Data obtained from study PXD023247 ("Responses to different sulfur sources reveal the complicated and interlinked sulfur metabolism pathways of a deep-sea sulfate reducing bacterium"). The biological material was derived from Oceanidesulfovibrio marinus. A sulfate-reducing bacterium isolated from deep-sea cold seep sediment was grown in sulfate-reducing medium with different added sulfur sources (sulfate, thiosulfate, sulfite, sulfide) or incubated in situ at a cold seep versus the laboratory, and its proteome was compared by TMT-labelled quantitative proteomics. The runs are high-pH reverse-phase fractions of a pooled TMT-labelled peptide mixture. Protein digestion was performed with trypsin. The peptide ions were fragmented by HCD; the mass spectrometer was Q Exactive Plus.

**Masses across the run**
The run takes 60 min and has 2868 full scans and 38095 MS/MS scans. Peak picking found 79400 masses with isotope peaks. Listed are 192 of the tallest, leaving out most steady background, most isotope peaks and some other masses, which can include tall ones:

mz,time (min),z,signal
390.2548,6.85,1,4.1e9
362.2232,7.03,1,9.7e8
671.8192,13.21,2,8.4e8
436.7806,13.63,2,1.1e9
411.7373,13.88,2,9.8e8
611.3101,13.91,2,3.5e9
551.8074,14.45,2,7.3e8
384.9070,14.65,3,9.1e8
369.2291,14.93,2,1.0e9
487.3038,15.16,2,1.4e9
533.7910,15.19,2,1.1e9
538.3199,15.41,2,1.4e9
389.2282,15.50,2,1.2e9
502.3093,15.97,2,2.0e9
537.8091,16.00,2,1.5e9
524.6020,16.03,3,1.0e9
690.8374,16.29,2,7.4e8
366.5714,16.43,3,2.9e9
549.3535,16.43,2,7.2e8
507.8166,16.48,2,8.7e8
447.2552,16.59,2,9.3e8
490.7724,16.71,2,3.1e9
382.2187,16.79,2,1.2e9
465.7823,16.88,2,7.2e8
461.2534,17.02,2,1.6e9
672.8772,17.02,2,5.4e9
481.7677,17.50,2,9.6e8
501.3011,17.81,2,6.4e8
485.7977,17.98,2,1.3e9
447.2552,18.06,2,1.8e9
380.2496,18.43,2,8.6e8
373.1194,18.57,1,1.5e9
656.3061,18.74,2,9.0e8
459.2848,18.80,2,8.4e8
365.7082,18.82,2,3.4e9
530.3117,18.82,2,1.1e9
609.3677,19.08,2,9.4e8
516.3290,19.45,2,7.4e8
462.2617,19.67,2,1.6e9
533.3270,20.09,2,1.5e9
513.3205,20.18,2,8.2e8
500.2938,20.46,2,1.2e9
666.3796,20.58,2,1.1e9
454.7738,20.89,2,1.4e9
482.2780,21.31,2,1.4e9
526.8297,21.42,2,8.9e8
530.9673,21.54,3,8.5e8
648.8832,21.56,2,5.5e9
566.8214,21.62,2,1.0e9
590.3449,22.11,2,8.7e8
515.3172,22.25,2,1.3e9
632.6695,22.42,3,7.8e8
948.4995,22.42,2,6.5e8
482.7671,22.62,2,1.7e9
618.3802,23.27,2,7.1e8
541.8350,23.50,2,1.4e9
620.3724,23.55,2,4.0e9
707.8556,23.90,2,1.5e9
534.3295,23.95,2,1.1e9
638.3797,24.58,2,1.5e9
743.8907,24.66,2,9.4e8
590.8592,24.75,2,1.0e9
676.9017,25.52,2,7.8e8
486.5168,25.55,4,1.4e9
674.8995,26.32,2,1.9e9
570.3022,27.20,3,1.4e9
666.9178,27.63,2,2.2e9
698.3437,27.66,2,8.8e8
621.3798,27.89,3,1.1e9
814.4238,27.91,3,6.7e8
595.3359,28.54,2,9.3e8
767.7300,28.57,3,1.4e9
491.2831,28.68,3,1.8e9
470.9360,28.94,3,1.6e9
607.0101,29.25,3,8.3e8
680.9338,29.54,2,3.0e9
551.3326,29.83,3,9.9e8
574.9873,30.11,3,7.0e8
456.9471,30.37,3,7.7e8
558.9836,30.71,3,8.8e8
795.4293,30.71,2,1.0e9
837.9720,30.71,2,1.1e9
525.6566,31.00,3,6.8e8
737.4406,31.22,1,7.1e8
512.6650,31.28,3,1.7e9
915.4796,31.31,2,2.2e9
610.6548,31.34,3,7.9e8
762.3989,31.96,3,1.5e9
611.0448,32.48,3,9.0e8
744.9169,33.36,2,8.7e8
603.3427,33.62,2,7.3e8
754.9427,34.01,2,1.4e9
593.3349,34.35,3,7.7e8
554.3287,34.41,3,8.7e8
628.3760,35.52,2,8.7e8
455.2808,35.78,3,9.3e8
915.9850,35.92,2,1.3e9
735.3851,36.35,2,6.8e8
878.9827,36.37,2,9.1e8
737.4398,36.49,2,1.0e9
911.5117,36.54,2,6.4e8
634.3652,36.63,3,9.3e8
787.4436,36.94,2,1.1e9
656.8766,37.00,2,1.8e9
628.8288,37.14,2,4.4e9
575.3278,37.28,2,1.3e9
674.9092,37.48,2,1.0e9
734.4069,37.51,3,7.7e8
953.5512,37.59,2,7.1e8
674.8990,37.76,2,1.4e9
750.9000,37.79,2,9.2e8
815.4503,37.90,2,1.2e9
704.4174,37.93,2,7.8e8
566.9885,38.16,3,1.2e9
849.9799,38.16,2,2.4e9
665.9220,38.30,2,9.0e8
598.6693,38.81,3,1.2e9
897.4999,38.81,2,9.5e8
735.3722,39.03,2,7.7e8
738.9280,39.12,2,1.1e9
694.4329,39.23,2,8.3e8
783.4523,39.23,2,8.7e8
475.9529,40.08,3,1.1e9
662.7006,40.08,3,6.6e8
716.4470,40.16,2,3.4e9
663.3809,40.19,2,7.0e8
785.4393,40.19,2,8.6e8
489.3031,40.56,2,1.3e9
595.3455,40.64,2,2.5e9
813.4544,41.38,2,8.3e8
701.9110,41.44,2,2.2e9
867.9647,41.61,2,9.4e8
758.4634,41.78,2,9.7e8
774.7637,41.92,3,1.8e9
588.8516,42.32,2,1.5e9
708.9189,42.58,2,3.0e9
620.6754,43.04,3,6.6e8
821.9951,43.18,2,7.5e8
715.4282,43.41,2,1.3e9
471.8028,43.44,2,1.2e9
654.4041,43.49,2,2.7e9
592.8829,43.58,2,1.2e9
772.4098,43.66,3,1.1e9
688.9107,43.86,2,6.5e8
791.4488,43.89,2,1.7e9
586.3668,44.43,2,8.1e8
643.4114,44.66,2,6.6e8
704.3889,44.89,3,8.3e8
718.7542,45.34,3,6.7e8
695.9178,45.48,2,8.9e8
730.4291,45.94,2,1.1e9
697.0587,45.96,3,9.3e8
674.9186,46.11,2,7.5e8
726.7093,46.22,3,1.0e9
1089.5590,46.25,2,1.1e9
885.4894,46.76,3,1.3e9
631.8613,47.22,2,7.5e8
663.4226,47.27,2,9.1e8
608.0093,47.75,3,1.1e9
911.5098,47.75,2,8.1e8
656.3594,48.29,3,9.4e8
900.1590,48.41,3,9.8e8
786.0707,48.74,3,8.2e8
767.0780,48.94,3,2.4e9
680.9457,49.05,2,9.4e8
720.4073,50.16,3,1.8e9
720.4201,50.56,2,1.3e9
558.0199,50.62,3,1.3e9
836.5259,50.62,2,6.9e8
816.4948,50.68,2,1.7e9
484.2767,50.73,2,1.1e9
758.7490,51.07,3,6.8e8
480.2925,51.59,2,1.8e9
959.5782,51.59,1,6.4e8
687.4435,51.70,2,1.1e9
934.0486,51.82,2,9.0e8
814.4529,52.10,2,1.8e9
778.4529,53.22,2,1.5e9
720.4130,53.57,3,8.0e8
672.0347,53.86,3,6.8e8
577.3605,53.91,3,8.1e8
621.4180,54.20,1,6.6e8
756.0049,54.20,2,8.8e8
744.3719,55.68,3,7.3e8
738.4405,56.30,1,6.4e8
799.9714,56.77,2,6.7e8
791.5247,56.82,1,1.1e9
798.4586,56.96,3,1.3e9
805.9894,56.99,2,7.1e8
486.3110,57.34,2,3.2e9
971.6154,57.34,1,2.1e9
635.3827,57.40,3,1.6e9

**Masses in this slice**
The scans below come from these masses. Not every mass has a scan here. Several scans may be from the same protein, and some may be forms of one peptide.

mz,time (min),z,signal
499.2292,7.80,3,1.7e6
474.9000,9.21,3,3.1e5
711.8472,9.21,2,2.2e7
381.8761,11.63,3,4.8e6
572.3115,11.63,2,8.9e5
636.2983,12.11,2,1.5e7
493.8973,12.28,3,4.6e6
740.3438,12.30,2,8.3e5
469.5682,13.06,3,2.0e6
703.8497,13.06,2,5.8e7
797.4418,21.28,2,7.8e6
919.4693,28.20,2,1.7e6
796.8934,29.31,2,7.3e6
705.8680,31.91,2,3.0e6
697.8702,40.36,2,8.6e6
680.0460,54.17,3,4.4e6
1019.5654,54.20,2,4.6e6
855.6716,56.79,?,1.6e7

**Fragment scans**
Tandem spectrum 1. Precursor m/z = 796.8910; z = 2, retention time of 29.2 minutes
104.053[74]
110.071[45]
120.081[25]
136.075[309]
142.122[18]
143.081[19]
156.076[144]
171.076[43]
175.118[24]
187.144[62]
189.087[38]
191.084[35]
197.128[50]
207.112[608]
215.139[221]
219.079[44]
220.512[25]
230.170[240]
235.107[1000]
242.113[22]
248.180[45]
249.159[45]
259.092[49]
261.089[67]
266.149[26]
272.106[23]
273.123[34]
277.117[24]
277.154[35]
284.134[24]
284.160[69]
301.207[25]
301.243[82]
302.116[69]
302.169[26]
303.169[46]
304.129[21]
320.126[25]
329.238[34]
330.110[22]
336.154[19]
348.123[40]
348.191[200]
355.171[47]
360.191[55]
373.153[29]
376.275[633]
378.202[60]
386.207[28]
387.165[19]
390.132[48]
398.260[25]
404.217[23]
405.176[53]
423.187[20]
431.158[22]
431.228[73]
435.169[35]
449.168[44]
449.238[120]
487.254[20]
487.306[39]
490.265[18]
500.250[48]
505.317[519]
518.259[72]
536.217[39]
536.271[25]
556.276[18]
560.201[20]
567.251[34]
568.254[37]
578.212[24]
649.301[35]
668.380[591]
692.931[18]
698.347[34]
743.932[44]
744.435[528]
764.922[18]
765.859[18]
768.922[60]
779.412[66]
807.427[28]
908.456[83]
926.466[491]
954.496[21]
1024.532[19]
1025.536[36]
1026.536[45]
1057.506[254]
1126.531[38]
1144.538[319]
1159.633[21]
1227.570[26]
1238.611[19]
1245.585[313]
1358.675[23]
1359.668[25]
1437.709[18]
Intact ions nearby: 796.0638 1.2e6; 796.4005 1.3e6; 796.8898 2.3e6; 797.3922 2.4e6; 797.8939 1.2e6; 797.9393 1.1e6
Hits:
1) AYITSMEEYEK[TMT6plex] (0.99)
Source protein: Acetyl-coenzyme A synthetase (acs, A0ABX6NI47)
Labelled peaks: 104.053 Imm-M; 136.075 Imm-Y; 171.076 TS-H2O internal; 187.144 IT-CO internal; 189.087 TS internal; 191.084 SM-CO internal; 197.128 IT-H2O internal; 207.112 a2; 215.139 IT internal; 219.079 SM internal; 230.170 intact tag; 235.107 b2; 249.159 YI-CO internal; 259.092 EE internal; 261.089 ME internal; 277.154 YI internal; 284.160 ITS-H2O internal; 302.116 TSM-H2O internal; 302.169 ITS internal; 320.126 TSM internal; 330.110 SME-H2O internal; 348.123 SME internal; 348.191 b3; 360.191 YIT-H2O internal; 376.275 y1; 378.202 YIT internal; 390.132 MEE internal; 431.228 b4-H2O; 449.168 TSME internal; 449.238 b4; 487.306 y2-H2O; 505.317 y2; 518.259 b5-H2O; 536.271 b5; 649.301 b6-H2O; 668.380 y3; 779.412 y4-H2O; 908.456 y5-H2O; 926.466 y5; 1057.506 y6; 1126.531 y7-H2O; 1144.538 y7; 1227.570 y8-H2O; 1245.585 y8; 1358.675 y9; 1359.668 y9 isotope

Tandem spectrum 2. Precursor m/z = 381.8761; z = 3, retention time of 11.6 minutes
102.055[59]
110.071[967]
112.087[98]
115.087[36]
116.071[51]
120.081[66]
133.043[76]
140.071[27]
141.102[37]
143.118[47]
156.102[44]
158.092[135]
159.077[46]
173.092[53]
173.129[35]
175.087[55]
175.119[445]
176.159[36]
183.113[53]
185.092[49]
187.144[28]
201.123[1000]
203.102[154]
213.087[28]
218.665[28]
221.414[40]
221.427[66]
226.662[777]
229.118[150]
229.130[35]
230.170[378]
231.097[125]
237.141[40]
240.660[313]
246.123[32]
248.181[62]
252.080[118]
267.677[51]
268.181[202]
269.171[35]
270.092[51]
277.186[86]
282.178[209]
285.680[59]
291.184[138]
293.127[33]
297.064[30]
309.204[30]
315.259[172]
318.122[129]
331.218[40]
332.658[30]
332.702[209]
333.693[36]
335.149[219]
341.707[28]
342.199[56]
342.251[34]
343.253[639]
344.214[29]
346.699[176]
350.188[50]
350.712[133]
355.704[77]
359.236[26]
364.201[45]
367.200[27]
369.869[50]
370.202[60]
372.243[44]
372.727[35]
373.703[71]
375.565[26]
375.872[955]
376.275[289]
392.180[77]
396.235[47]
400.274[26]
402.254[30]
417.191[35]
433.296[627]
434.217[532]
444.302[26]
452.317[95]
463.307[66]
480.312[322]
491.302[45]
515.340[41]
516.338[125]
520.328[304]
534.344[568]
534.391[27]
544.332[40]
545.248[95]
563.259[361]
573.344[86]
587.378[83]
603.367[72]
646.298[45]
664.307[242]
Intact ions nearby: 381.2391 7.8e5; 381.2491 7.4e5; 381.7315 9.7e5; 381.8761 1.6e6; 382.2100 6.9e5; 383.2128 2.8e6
Hits:
1) [TMT6plex]-LHTEVC[Carbamidomethyl]R (0.99)
Source protein: Acetyl-coenzyme A synthetase (acs, A0ABX6NI47)
Labelled peaks: 102.055 Imm-E; 110.071 Imm-H; 112.087 Imm-R-NH3; 133.043 Imm-C(cam); 158.092 y1-NH3; 175.119 y1; 201.123 EV-CO internal; 203.102 TE-CO internal; 213.087 TE-H2O internal; 229.118 EV internal; 230.170 intact tag; 231.097 TE internal; 240.660 b2^2+; 282.178 b3-H2O^2+; 291.184 b3^2+; 315.259 a1; 318.122 y2-NH3; 332.658 y5^2+; 335.149 y2; 343.253 b1; 346.699 b4-H2O^2+; 355.704 b4^2+; 375.872 precursor-H2O^3+; 392.180 y6-H2O^2+; 396.235 b5-H2O^2+; 417.191 y3-NH3; 434.217 y3; 452.317 a2; 480.312 b2; 545.248 y4-H2O; 563.259 y4; 646.298 y5-H2O; 664.307 y5

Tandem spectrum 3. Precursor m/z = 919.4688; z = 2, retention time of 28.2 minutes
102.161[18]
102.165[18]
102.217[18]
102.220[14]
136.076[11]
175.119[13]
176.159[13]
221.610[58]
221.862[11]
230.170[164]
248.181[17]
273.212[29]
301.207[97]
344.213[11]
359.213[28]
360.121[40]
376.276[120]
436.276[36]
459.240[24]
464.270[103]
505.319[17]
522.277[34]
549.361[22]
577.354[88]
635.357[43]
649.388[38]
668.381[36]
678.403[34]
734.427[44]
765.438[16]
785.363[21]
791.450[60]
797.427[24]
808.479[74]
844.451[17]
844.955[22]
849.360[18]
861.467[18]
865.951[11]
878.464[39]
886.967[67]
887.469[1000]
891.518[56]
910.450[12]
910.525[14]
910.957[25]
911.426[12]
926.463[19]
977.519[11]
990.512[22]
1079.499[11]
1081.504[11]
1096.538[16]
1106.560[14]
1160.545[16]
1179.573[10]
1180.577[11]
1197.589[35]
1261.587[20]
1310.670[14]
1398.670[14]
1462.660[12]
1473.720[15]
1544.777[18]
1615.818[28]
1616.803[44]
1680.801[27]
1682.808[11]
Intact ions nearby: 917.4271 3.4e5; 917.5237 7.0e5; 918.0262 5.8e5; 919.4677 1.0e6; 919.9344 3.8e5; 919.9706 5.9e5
Relative to scan 1, the neutral mass is about 245.16 Da heavier. Recurring here: that scan's y1, y2, y3 and y5.
Hits:
1) [TMT6plex]-AYITSM[Oxidation]EEYEK[TMT6plex] (0.99)
Source protein: Acetyl-coenzyme A synthetase (acs, A0ABX6NI47)
Labelled peaks: 136.076 Imm-Y; 230.170 intact tag; 273.212 a1; 301.207 b1; 376.276 y1; 436.276 a2; 464.270 b2; 505.319 y2; 549.361 a3; 577.354 b3; 668.381 y3; 678.403 b4; 765.438 b5; 797.427 y4; 887.469 precursor-CH4SO^2+; 910.957 precursor-NH3^2+; 926.463 y5; 977.519 b7-CH4SO; 1096.538 y7-CH4SO; 1106.560 b8-CH4SO; 1160.545 y7; 1197.589 y8-CH4SO; 1261.587 y8; 1310.670 y9-CH4SO; 1398.670 b10-CH4SO; 1462.660 b10

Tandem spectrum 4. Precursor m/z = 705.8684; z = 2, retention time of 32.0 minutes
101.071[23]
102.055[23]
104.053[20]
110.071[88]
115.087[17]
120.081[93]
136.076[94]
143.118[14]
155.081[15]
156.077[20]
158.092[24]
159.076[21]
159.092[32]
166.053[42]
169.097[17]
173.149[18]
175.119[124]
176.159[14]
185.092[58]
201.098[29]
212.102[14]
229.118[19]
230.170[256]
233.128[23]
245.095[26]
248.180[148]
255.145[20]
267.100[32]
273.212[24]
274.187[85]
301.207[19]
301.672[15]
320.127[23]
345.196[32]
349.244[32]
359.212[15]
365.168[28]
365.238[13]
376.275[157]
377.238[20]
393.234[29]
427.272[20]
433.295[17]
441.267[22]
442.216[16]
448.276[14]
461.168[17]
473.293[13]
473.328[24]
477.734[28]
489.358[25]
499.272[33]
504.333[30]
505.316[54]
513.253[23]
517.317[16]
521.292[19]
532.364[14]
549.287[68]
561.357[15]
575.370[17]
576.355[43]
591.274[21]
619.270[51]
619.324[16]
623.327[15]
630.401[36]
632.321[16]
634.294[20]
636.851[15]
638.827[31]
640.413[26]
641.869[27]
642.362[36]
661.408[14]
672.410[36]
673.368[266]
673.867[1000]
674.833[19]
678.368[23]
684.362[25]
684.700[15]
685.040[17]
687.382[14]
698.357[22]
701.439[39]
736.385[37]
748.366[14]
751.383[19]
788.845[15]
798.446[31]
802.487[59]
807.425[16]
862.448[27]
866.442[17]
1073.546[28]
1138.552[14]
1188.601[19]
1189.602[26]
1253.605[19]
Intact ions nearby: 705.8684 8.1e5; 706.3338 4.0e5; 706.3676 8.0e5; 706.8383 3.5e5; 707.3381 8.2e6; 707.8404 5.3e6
Hits:
1) [TMT6plex]-FGDM[Oxidation]LAQEVR (0.90)
Source protein: Uncharacterized protein (DQK91_14595, A0A6P1ZHZ6)
Labelled peaks: 101.071 Imm-Q; 102.055 Imm-E; 104.053 Imm-M; 120.081 Imm-F; 158.092 y1-NH3; 175.119 y1; 230.170 intact tag; 274.187 y2; 349.244 a1; 377.238 b1; 521.292 a3; 549.287 b3; 632.321 b4-CH4SO; 673.867 precursor-CH4SO^2+; 798.446 y7-CH4SO; 862.448 y7; 1073.546 b8-CH4SO

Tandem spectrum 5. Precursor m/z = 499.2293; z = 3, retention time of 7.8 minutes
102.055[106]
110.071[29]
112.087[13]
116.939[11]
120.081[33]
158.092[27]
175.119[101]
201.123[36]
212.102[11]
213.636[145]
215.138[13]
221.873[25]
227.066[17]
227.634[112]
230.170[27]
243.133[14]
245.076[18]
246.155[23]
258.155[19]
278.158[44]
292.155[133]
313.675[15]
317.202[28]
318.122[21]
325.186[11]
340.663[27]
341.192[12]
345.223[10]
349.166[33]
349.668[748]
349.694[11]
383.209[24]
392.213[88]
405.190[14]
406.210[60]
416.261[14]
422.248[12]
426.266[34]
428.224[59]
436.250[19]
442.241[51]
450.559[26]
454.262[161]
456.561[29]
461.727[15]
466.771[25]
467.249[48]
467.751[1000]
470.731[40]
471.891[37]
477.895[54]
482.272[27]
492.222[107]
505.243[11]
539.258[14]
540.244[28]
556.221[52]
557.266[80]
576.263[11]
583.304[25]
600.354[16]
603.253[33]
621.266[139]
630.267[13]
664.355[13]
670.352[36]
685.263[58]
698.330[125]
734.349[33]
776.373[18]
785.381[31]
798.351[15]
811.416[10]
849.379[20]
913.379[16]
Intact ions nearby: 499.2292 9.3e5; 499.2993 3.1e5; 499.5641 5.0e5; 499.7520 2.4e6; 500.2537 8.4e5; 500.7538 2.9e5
Hits:
1) [TMT6plex]-SHEDIESM[Oxidation]M[Oxidation]R (0.99)
Source protein: Acetyl-coenzyme A synthetase (acs, A0ABX6NI47)
Labelled peaks: 102.055 Imm-E; 110.071 Imm-H; 112.087 Imm-R-NH3; 158.092 y1-NH3; 175.119 y1; 215.138 IE-CO internal; 227.066 ED-H2O internal; 227.634 b2^2+; 230.170 intact tag; 243.133 IE internal; 245.076 ED internal; 258.155 y2-CH4SO; 292.155 b3^2+; 317.202 b1; 340.663 b4-H2O^2+; 349.668 b4^2+; 405.190 y3-CH4SO; 406.210 b5^2+; 426.266 a2; 436.250 b2-H2O; 454.262 b2; 461.727 b6-H2O^2+; 470.731 b6^2+; 477.895 precursor-CH4SO^3+; 492.222 y4-CH4SO; 505.243 b7-H2O^2+; 556.221 y4; 583.304 b3; 621.266 y5-CH4SO; 685.263 y5; 698.330 b4; 734.349 y6-CH4SO; 798.351 y6; 811.416 b5; 849.379 y7-CH4SO; 913.379 y7

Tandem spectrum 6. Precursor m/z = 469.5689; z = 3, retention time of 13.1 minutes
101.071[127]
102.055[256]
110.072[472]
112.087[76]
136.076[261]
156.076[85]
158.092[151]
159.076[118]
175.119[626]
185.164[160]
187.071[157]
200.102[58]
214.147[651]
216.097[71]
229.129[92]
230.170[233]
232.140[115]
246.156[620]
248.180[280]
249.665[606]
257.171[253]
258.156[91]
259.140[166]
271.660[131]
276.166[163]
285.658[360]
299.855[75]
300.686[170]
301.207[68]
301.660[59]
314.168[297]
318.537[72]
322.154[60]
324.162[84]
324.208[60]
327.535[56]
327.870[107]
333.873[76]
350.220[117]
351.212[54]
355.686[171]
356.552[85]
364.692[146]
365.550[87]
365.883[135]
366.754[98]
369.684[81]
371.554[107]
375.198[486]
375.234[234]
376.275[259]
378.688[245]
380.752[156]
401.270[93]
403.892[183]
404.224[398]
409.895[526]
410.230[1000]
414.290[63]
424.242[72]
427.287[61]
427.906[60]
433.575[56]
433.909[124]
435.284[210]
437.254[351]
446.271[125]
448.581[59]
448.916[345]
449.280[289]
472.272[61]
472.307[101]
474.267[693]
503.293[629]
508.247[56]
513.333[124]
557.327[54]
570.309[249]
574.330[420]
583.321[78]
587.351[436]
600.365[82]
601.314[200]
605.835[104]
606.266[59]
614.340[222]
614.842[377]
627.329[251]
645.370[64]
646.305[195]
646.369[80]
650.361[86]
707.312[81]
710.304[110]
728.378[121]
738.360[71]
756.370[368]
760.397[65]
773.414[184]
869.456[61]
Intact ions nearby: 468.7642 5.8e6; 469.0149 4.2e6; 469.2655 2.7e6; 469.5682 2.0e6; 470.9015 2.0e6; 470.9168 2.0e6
Hits:
1) [TMT6plex]-AGNEVTMQDGR (0.90)
Source protein: Acetyl-coenzyme A synthetase (acs, A0ABX6NI47)
Labelled peaks: 101.071 Imm-Q; 102.055 Imm-E; 112.087 Imm-R-NH3; 158.092 y1-NH3; 175.119 y1; 230.170 intact tag; 232.140 y2; 301.207 b1; 472.272 b3; 601.314 b4; 606.266 y5; 707.312 y6

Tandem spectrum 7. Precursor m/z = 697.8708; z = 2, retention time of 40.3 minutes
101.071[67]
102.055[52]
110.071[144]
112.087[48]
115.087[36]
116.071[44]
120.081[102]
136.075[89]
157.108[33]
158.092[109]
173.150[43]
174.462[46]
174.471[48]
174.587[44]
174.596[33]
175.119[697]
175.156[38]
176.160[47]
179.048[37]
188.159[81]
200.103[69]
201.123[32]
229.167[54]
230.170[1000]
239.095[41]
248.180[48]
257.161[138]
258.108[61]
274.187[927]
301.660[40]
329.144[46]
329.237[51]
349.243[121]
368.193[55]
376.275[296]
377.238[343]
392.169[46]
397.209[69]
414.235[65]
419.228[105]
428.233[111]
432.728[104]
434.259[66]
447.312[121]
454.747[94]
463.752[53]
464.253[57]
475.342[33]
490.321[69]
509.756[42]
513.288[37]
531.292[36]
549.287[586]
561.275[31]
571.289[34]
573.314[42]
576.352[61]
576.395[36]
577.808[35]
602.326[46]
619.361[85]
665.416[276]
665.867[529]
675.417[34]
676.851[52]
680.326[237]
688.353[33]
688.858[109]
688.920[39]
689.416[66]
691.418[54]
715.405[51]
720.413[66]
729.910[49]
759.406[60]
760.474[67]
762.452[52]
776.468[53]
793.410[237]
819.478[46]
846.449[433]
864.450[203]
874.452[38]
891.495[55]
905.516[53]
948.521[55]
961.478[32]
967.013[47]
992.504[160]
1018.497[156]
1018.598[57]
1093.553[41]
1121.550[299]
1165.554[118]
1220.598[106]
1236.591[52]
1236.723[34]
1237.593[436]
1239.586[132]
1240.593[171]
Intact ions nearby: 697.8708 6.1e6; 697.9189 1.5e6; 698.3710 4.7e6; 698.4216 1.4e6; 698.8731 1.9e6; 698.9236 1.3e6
Against scan 4, the neutral mass is about 16.00 Da lighter. The peaks in common include that scan's b1, b3, y1 and y2. Moved by the same mass: scan 4's y7 to 846.449.
Hits:
1) [TMT6plex]-FGDMLAQEVR (0.99)
Source protein: Uncharacterized protein (DQK91_14595, A0A6P1ZHZ6)
Labelled peaks: 101.071 Imm-Q; 102.055 Imm-E; 112.087 Imm-R-NH3; 120.081 Imm-F; 157.108 y1-H2O; 158.092 y1-NH3; 175.119 y1; 200.103 AQ internal; 230.170 intact tag; 257.161 y2-NH3; 258.108 QE internal; 274.187 y2; 329.144 AQE internal; 349.243 a1; 377.238 b1; 434.259 b2; 509.756 y9^2+; 531.292 y4; 549.287 b3; 602.326 y5; 680.326 b4; 688.858 precursor-H2O^2+; 715.405 y6; 793.410 b5; 846.449 y7; 864.450 b6; 961.478 y8; 992.504 b7; 1018.497 y9; 1093.553 a8; 1121.550 b8
Likely interfering peptide: [TMT6plex]-FLETVEAK[TMT6plex]/2 at m/z 697.92, with 376.275 y1; 447.312 y2; 490.321 b2; 576.352 y3; 619.361 b3; 720.413 b4; 776.468 y5; 819.478 b5; 905.516 y6; 948.521 b6; 1018.598 y7

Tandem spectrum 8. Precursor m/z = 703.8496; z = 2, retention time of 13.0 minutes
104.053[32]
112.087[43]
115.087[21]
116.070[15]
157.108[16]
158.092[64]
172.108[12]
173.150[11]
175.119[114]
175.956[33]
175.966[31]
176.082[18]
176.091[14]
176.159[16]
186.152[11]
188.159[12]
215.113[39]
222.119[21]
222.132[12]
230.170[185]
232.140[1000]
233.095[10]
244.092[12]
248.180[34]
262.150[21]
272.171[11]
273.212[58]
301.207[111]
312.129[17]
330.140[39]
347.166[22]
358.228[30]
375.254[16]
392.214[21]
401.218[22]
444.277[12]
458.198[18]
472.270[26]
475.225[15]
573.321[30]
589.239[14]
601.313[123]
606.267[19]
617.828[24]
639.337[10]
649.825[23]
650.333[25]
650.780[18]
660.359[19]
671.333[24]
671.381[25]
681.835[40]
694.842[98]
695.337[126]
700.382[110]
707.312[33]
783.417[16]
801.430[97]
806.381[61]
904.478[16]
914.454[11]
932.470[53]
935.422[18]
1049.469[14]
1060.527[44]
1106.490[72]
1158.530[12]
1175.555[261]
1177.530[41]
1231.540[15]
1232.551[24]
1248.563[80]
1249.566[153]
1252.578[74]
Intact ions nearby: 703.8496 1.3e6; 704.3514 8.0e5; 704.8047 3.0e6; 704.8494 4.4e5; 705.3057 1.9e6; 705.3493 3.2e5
Same neutral mass as scan 6, at another charge and at about the same time. The peaks in common include that scan's b1, b3, b4, y1, y2, y5 and y6.
Hits:
1) [TMT6plex]-AGNEVTMQDGR (0.99)
Source protein: Acetyl-coenzyme A synthetase (acs, A0ABX6NI47)
Labelled peaks: 104.053 Imm-M; 112.087 Imm-R-NH3; 157.108 y1-H2O; 158.092 y1-NH3; 175.119 y1; 215.113 y2-NH3; 230.170 intact tag; 232.140 y2; 233.095 TM internal; 244.092 NE internal; 273.212 a1; 301.207 b1; 330.140 y3-NH3; 347.166 y3; 358.228 b2; 444.277 a3; 458.198 y4-NH3; 472.270 b3; 475.225 y4; 573.321 a4; 589.239 y5-NH3; 601.313 b4; 606.267 y5; 694.842 precursor-H2O^2+; 695.337 precursor-NH3^2+; 700.382 b5; 707.312 y6; 783.417 b6-H2O; 801.430 b6; 806.381 y7; 904.478 a7; 914.454 b7-H2O; 932.470 b7; 935.422 y8; 1049.469 y9; 1060.527 b8; 1106.490 y10; 1158.530 b9-NH3; 1175.555 b9

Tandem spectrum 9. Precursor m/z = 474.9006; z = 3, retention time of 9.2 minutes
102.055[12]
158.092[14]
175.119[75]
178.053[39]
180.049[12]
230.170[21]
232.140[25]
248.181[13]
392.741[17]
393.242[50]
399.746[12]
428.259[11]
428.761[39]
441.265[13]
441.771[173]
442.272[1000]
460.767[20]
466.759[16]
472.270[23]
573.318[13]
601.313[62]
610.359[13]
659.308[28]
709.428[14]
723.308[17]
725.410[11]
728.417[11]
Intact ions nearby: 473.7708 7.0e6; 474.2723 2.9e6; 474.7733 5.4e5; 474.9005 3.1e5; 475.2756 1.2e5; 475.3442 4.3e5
Relative to scan 6, this peptide measures about 16.00 Da heavier. Shared peaks include scan 6's b3, b4, y1 and y2. Moved by the same mass: that scan's y6 to 723.308.
Hits:
1) [TMT6plex]-AGNEVTM[Oxidation]QDGR (0.90)
Source protein: Acetyl-coenzyme A synthetase (acs, A0ABX6NI47)
Labelled peaks: 102.055 Imm-E; 158.092 y1-NH3; 175.119 y1; 230.170 intact tag; 232.140 y2; 472.270 b3; 573.318 a4; 601.313 b4; 659.308 y6-CH4SO; 723.308 y6

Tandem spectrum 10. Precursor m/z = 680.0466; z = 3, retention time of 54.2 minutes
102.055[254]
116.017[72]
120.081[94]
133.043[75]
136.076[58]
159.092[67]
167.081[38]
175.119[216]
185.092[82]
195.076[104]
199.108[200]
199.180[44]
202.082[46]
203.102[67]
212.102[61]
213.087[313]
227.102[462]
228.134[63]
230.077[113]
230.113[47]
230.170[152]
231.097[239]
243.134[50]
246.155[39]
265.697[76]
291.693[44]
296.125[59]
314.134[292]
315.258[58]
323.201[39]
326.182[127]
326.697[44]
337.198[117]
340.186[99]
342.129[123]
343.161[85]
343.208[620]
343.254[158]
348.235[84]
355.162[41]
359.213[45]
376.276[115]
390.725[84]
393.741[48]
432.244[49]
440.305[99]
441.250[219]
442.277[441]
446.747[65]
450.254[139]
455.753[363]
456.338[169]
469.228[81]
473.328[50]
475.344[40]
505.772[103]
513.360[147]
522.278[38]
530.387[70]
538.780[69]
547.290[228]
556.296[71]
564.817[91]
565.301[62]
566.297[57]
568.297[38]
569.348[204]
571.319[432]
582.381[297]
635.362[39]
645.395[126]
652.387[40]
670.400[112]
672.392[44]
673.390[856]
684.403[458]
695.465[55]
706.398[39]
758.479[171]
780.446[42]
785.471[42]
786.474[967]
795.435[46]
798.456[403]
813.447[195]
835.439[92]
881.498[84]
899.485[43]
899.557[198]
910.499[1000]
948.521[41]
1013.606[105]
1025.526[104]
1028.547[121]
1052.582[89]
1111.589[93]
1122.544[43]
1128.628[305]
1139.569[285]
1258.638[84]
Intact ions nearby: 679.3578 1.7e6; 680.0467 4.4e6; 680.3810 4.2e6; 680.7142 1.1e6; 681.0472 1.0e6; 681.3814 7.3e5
Hits:
1) [TMT6plex]-LLGC[Carbamidomethyl]LINDPELEVPAR (0.99)
Source protein: Cobyrinate a,c-diamide synthase (cbiA, A0ABX6NFC0)
Labelled peaks: 102.055 Imm-E; 133.043 Imm-C(cam); 175.119 y1; 185.092 DP-CO internal; 199.108 PE-CO internal; 202.082 ND-CO internal; 213.087 DP internal; 227.102 PE internal; 228.134 IN internal; 230.077 ND internal; 230.170 intact tag; 243.134 EL internal; 246.155 y2; 315.258 a1; 326.182 y3-NH3; 340.186 PEL internal; 342.129 DPE internal; 343.161 IND internal; 343.208 y3; 343.254 b1; 442.277 y4; 446.747 y8-H2O^2+; 455.753 y8^2+; 456.338 b2; 469.228 PELE internal; 513.360 b3; 568.297 PELEV internal; 571.319 y5; 645.395 a4; 673.390 b4; 684.403 y6; 758.479 a5; 786.474 b5; 795.435 y7-H2O; 813.447 y7; 899.557 b6; 910.499 y8; 1013.606 b7; 1025.526 y9; 1122.544 y10-NH3; 1128.628 b8; 1139.569 y10

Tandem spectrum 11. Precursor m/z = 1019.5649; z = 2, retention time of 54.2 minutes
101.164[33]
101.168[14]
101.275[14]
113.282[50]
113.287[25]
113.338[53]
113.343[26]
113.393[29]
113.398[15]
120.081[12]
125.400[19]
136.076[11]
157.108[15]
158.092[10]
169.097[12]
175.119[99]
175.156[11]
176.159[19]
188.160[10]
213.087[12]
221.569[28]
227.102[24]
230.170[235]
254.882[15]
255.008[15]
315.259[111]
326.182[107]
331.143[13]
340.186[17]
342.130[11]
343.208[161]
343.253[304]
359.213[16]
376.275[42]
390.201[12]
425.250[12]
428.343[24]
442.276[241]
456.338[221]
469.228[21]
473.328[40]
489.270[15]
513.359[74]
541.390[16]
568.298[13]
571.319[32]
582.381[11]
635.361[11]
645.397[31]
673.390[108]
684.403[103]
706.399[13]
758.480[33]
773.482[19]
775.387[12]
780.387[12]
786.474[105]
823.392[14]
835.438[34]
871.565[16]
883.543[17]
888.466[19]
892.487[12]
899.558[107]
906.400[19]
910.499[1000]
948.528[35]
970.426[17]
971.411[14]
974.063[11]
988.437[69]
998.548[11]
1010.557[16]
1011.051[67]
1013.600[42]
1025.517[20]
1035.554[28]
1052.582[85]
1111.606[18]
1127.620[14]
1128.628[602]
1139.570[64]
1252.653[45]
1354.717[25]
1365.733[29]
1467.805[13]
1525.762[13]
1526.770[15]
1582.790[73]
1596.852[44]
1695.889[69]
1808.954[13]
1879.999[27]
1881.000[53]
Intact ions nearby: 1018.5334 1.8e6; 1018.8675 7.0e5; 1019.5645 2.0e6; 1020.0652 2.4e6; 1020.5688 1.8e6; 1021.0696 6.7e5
The same neutral mass as scan 10, at another charge and at about the same time. Recurring here: that scan's y1, y3, y4, y5, y6, y8, y9 and y10.
Hits:
1) [TMT6plex]-LLGC[Carbamidomethyl]LINDPELEVPAR (0.99)
Source protein: Cobyrinate a,c-diamide synthase (cbiA, A0ABX6NFC0)
Labelled peaks: 157.108 y1-H2O; 158.092 y1-NH3; 169.097 PA internal; 175.119 y1; 213.087 DP internal; 227.102 PE internal; 230.170 intact tag; 315.259 a1; 326.182 y3-NH3; 331.143 LGC[Carbamidomethyl] internal; 340.186 PEL internal; 342.130 DPE internal; 343.208 y3; 343.253 b1; 425.250 y4-NH3; 428.343 a2; 442.276 y4; 456.338 b2; 469.228 PELE internal; 513.359 b3; 568.298 PELEV internal; 571.319 y5; 645.397 a4; 673.390 b4; 684.403 y6; 758.480 a5; 786.474 b5; 871.565 a6; 892.487 y8-H2O; 899.558 b6; 910.499 y8; 1010.557 precursor-H2O^2+; 1011.051 precursor-NH3^2+; 1013.600 b7; 1025.517 y9; 1111.606 b8-NH3; 1128.628 b8; 1139.570 y10; 1252.653 y11; 1354.717 b10; 1365.733 y12; 1467.805 b11; 1525.762 y13; 1526.770 y13 isotope; 1582.790 y14; 1596.852 b12

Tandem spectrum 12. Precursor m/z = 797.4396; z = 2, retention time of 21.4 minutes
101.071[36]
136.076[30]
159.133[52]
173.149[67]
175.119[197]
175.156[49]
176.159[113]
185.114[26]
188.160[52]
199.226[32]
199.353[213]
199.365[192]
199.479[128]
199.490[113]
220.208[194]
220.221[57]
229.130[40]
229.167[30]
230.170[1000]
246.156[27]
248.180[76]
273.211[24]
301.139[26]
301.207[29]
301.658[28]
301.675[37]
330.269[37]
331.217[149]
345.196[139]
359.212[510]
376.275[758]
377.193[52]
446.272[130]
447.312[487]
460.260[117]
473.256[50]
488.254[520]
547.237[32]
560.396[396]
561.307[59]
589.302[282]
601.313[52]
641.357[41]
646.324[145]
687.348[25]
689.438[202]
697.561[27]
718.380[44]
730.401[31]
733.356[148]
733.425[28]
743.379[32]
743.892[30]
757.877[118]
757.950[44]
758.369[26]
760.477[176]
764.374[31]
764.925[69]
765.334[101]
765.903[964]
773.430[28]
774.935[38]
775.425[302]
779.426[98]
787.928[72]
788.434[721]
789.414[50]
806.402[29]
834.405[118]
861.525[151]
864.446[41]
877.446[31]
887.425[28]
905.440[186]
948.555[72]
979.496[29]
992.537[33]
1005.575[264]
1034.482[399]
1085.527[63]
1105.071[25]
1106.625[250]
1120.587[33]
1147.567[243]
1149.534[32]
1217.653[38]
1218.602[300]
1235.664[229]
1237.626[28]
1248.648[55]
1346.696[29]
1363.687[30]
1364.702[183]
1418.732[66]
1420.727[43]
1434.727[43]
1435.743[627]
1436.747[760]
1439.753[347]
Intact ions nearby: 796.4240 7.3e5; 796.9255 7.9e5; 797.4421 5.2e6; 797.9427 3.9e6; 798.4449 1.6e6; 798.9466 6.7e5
Hits:
1) [TMT6plex]-EETGSTAELAK[TMT6plex] (0.99)
Source protein: Cobyrinate a,c-diamide synthase (cbiA, A0ABX6NFC0)
Labelled peaks: 230.170 intact tag; 331.217 a1; 359.212 b1; 376.275 y1; 447.312 y2; 460.260 a2; 488.254 b2; 560.396 y3; 561.307 a3; 589.302 b3; 646.324 b4; 689.438 y4; 733.356 b5; 760.477 y5; 788.434 precursor-H2O^2+; 834.405 b6; 861.525 y6; 877.446 a7; 887.425 b7-H2O; 905.440 b7; 948.555 y7; 1005.575 y8; 1034.482 b8; 1106.625 y9; 1147.567 b9; 1217.653 y10-H2O; 1218.602 b10; 1235.664 y10

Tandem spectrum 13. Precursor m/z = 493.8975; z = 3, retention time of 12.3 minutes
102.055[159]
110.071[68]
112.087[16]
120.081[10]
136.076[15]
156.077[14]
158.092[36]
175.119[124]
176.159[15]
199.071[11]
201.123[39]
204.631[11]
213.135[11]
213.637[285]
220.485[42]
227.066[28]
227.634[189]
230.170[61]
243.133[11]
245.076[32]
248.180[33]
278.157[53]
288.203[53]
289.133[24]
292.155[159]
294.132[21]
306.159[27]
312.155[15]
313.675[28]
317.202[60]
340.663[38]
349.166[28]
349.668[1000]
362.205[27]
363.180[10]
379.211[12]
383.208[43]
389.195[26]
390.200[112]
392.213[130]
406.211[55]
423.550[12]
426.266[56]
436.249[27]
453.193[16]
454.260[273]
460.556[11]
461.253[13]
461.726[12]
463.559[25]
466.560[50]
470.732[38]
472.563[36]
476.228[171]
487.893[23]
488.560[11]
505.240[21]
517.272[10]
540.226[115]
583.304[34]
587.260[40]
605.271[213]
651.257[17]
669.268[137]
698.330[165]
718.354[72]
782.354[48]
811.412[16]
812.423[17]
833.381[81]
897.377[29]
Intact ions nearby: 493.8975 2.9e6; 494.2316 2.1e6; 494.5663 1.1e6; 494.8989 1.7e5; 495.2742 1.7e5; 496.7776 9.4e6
Against scan 5, the neutral mass is about 16.00 Da lighter. Recurring here: scan 5's b3, b3^2+, b4, b4^2+, b5, b5^2+, b6^2+ and y1. Shifted by that mass: that scan's y4 to 540.226, y5 to 669.268, y6 to 782.354, y7 to 897.377.
Hits:
1) [TMT6plex]-SHEDIESM[Oxidation]MR (0.98)
Source protein: Acetyl-coenzyme A synthetase (acs, A0ABX6NI47)
Labelled peaks: 102.055 Imm-E; 110.071 Imm-H; 112.087 Imm-R-NH3; 158.092 y1-NH3; 175.119 y1; 227.066 ED-H2O internal; 227.634 b2^2+; 230.170 intact tag; 243.133 IE internal; 245.076 ED internal; 289.133 y2-NH3; 292.155 b3^2+; 306.159 y2; 317.202 b1; 340.663 b4-H2O^2+; 349.668 b4^2+; 389.195 y3-CH4SO; 406.211 b5^2+; 426.266 a2; 436.249 b2-H2O; 453.193 y3; 454.260 b2; 461.726 b6-H2O^2+; 470.732 b6^2+; 472.563 precursor-CH4SO^3+; 476.228 y4-CH4SO; 487.893 precursor-H2O^3+; 505.240 b7-H2O^2+; 540.226 y4; 583.304 b3; 605.271 y5-CH4SO; 651.257 y5-H2O; 669.268 y5; 698.330 b4; 718.354 y6-CH4SO; 782.354 y6; 811.412 b5; 833.381 y7-CH4SO; 897.377 y7

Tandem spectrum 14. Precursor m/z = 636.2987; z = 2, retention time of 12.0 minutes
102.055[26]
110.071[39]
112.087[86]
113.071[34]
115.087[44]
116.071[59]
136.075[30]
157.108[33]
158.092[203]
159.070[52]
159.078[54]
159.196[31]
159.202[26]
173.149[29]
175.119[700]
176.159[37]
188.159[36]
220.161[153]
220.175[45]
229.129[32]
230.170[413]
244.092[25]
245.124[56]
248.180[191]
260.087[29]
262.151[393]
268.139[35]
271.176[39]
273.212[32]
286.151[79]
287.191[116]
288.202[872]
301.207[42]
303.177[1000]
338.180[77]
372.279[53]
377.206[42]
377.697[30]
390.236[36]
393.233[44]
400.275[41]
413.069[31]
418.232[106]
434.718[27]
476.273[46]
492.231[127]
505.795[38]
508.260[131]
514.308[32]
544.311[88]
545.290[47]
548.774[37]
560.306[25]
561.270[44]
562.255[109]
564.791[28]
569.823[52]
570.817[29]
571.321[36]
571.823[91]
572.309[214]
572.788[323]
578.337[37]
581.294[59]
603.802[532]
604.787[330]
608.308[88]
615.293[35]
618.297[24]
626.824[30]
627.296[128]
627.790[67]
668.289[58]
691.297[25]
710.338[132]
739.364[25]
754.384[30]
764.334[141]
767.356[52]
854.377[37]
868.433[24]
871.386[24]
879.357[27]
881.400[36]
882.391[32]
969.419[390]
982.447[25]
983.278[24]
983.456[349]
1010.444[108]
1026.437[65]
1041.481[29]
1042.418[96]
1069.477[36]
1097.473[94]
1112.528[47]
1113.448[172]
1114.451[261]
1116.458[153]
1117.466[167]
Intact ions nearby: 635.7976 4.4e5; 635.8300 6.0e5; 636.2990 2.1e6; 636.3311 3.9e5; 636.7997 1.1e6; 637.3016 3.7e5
Hits:
1) [TMT6plex]-GMYESGDGAR (0.99)
Source protein: Acetyl-coenzyme A synthetase (acs, A0ABX6NI47)
Labelled peaks: 102.055 Imm-E; 112.087 Imm-R-NH3; 136.075 Imm-Y; 157.108 y1-H2O; 158.092 y1-NH3; 175.119 y1; 229.129 y2-NH3; 230.170 intact tag; 244.092 DGA internal; 260.087 SGD internal; 286.151 y3-NH3; 287.191 b1; 303.177 y3; 390.236 a2; 418.232 b2; 562.255 y6; 581.294 b3; 627.296 precursor-H2O^2+; 627.790 precursor-NH3^2+; 691.297 y7; 710.338 b4; 969.419 b7; 1026.437 b8; 1069.477 a9; 1097.473 b9

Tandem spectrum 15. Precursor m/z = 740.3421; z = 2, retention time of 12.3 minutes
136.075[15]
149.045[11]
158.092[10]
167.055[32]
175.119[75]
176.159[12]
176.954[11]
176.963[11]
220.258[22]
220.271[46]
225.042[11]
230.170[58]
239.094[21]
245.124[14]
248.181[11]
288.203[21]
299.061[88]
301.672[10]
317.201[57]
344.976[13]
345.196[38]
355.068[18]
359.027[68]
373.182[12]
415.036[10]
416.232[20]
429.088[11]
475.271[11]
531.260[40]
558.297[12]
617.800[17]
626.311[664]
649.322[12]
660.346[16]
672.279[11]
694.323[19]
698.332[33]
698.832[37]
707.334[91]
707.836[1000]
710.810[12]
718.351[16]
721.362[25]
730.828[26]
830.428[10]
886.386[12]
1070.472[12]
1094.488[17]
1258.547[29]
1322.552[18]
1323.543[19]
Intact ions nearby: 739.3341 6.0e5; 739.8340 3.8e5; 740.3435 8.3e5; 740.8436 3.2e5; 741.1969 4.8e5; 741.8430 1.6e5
Hits:
1) [TMT6plex]-SHEDIESM[Oxidation]MR (0.50)
2) [TMT6plex]-SHEDIESMM[Oxidation]R (0.40)
Source protein: Acetyl-coenzyme A synthetase (acs, A0ABX6NI47)
Labelled peaks (best match): 158.092 y1-NH3; 175.119 y1; 230.170 intact tag; 317.201 b1; 698.332 b4; 718.351 y6-CH4SO

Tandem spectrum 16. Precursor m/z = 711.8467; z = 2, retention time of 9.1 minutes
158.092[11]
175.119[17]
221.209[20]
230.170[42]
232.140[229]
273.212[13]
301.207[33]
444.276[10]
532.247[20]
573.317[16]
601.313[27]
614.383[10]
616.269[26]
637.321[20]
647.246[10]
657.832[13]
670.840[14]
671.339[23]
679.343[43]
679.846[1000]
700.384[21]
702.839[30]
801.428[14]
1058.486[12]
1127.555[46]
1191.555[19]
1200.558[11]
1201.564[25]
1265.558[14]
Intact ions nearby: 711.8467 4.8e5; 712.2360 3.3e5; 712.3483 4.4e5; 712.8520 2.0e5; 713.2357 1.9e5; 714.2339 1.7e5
The same neutral mass as scan 9, in a different charge state and at about the same time. Recurring here: scan 9's b4, y1 and y2.
Hits:
1) [TMT6plex]-AGNEVTM[Oxidation]QDGR (0.99)
Source protein: Acetyl-coenzyme A synthetase (acs, A0ABX6NI47)
Labelled peaks: 158.092 y1-NH3; 175.119 y1; 230.170 intact tag; 232.140 y2; 273.212 a1; 301.207 b1; 444.276 a3; 573.317 a4; 601.313 b4; 679.846 precursor-CH4SO^2+; 700.384 b5; 702.839 precursor-H2O^2+; 801.428 b6; 1058.486 y10-CH4SO; 1127.555 b9-CH4SO; 1191.555 b9

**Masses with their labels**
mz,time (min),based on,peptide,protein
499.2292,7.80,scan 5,[TMT6plex]-SHEDIESM[Oxidation]M[Oxidation]R,acs
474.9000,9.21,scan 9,[TMT6plex]-AGNEVTM[Oxidation]QDGR,acs
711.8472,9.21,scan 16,[TMT6plex]-AGNEVTM[Oxidation]QDGR,acs
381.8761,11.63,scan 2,[TMT6plex]-LHTEVC[Carbamidomethyl]R,acs
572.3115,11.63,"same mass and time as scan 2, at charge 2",[TMT6plex]-LHTEVC[Carbamidomethyl]R,acs
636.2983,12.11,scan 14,[TMT6plex]-GMYESGDGAR,acs
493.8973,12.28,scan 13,[TMT6plex]-SHEDIESM[Oxidation]MR,acs
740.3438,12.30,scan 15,[TMT6plex]-SHEDIESM[Oxidation]MR (site uncertain),acs
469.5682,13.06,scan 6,[TMT6plex]-AGNEVTMQDGR,acs
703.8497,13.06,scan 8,[TMT6plex]-AGNEVTMQDGR,acs
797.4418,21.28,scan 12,[TMT6plex]-EETGSTAELAK[TMT6plex],cbiA
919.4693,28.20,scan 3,[TMT6plex]-AYITSM[Oxidation]EEYEK[TMT6plex],acs
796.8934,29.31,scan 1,AYITSMEEYEK[TMT6plex],acs
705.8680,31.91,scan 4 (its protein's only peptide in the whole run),[TMT6plex]-FGDM[Oxidation]LAQEVR,Uncharacterized protein (A0A6P1ZHZ6) (rests on one peptide)
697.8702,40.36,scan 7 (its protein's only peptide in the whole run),[TMT6plex]-FGDMLAQEVR,Uncharacterized protein (A0A6P1ZHZ6) (rests on one peptide)
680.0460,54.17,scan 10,[TMT6plex]-LLGC[Carbamidomethyl]LINDPELEVPAR,cbiA
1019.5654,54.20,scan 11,[TMT6plex]-LLGC[Carbamidomethyl]LINDPELEVPAR,cbiA
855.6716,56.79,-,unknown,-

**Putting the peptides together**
- Scans 1, 2, 3, 5, 6, 8, 9, 13, 14, 15 and 16: 5 peptides of Acetyl-coenzyme A synthetase (acs, A0ABX6NI47). These scans cover residues 2-11, 26-36, 123-129, 231-241 and 504-513 of its 663 residues.
- Scans 10, 11 and 12: 2 peptides of Cobyrinate a,c-diamide synthase (cbiA, A0ABX6NFC0). These scans cover residues 116-126 and 190-205 of its 511 residues.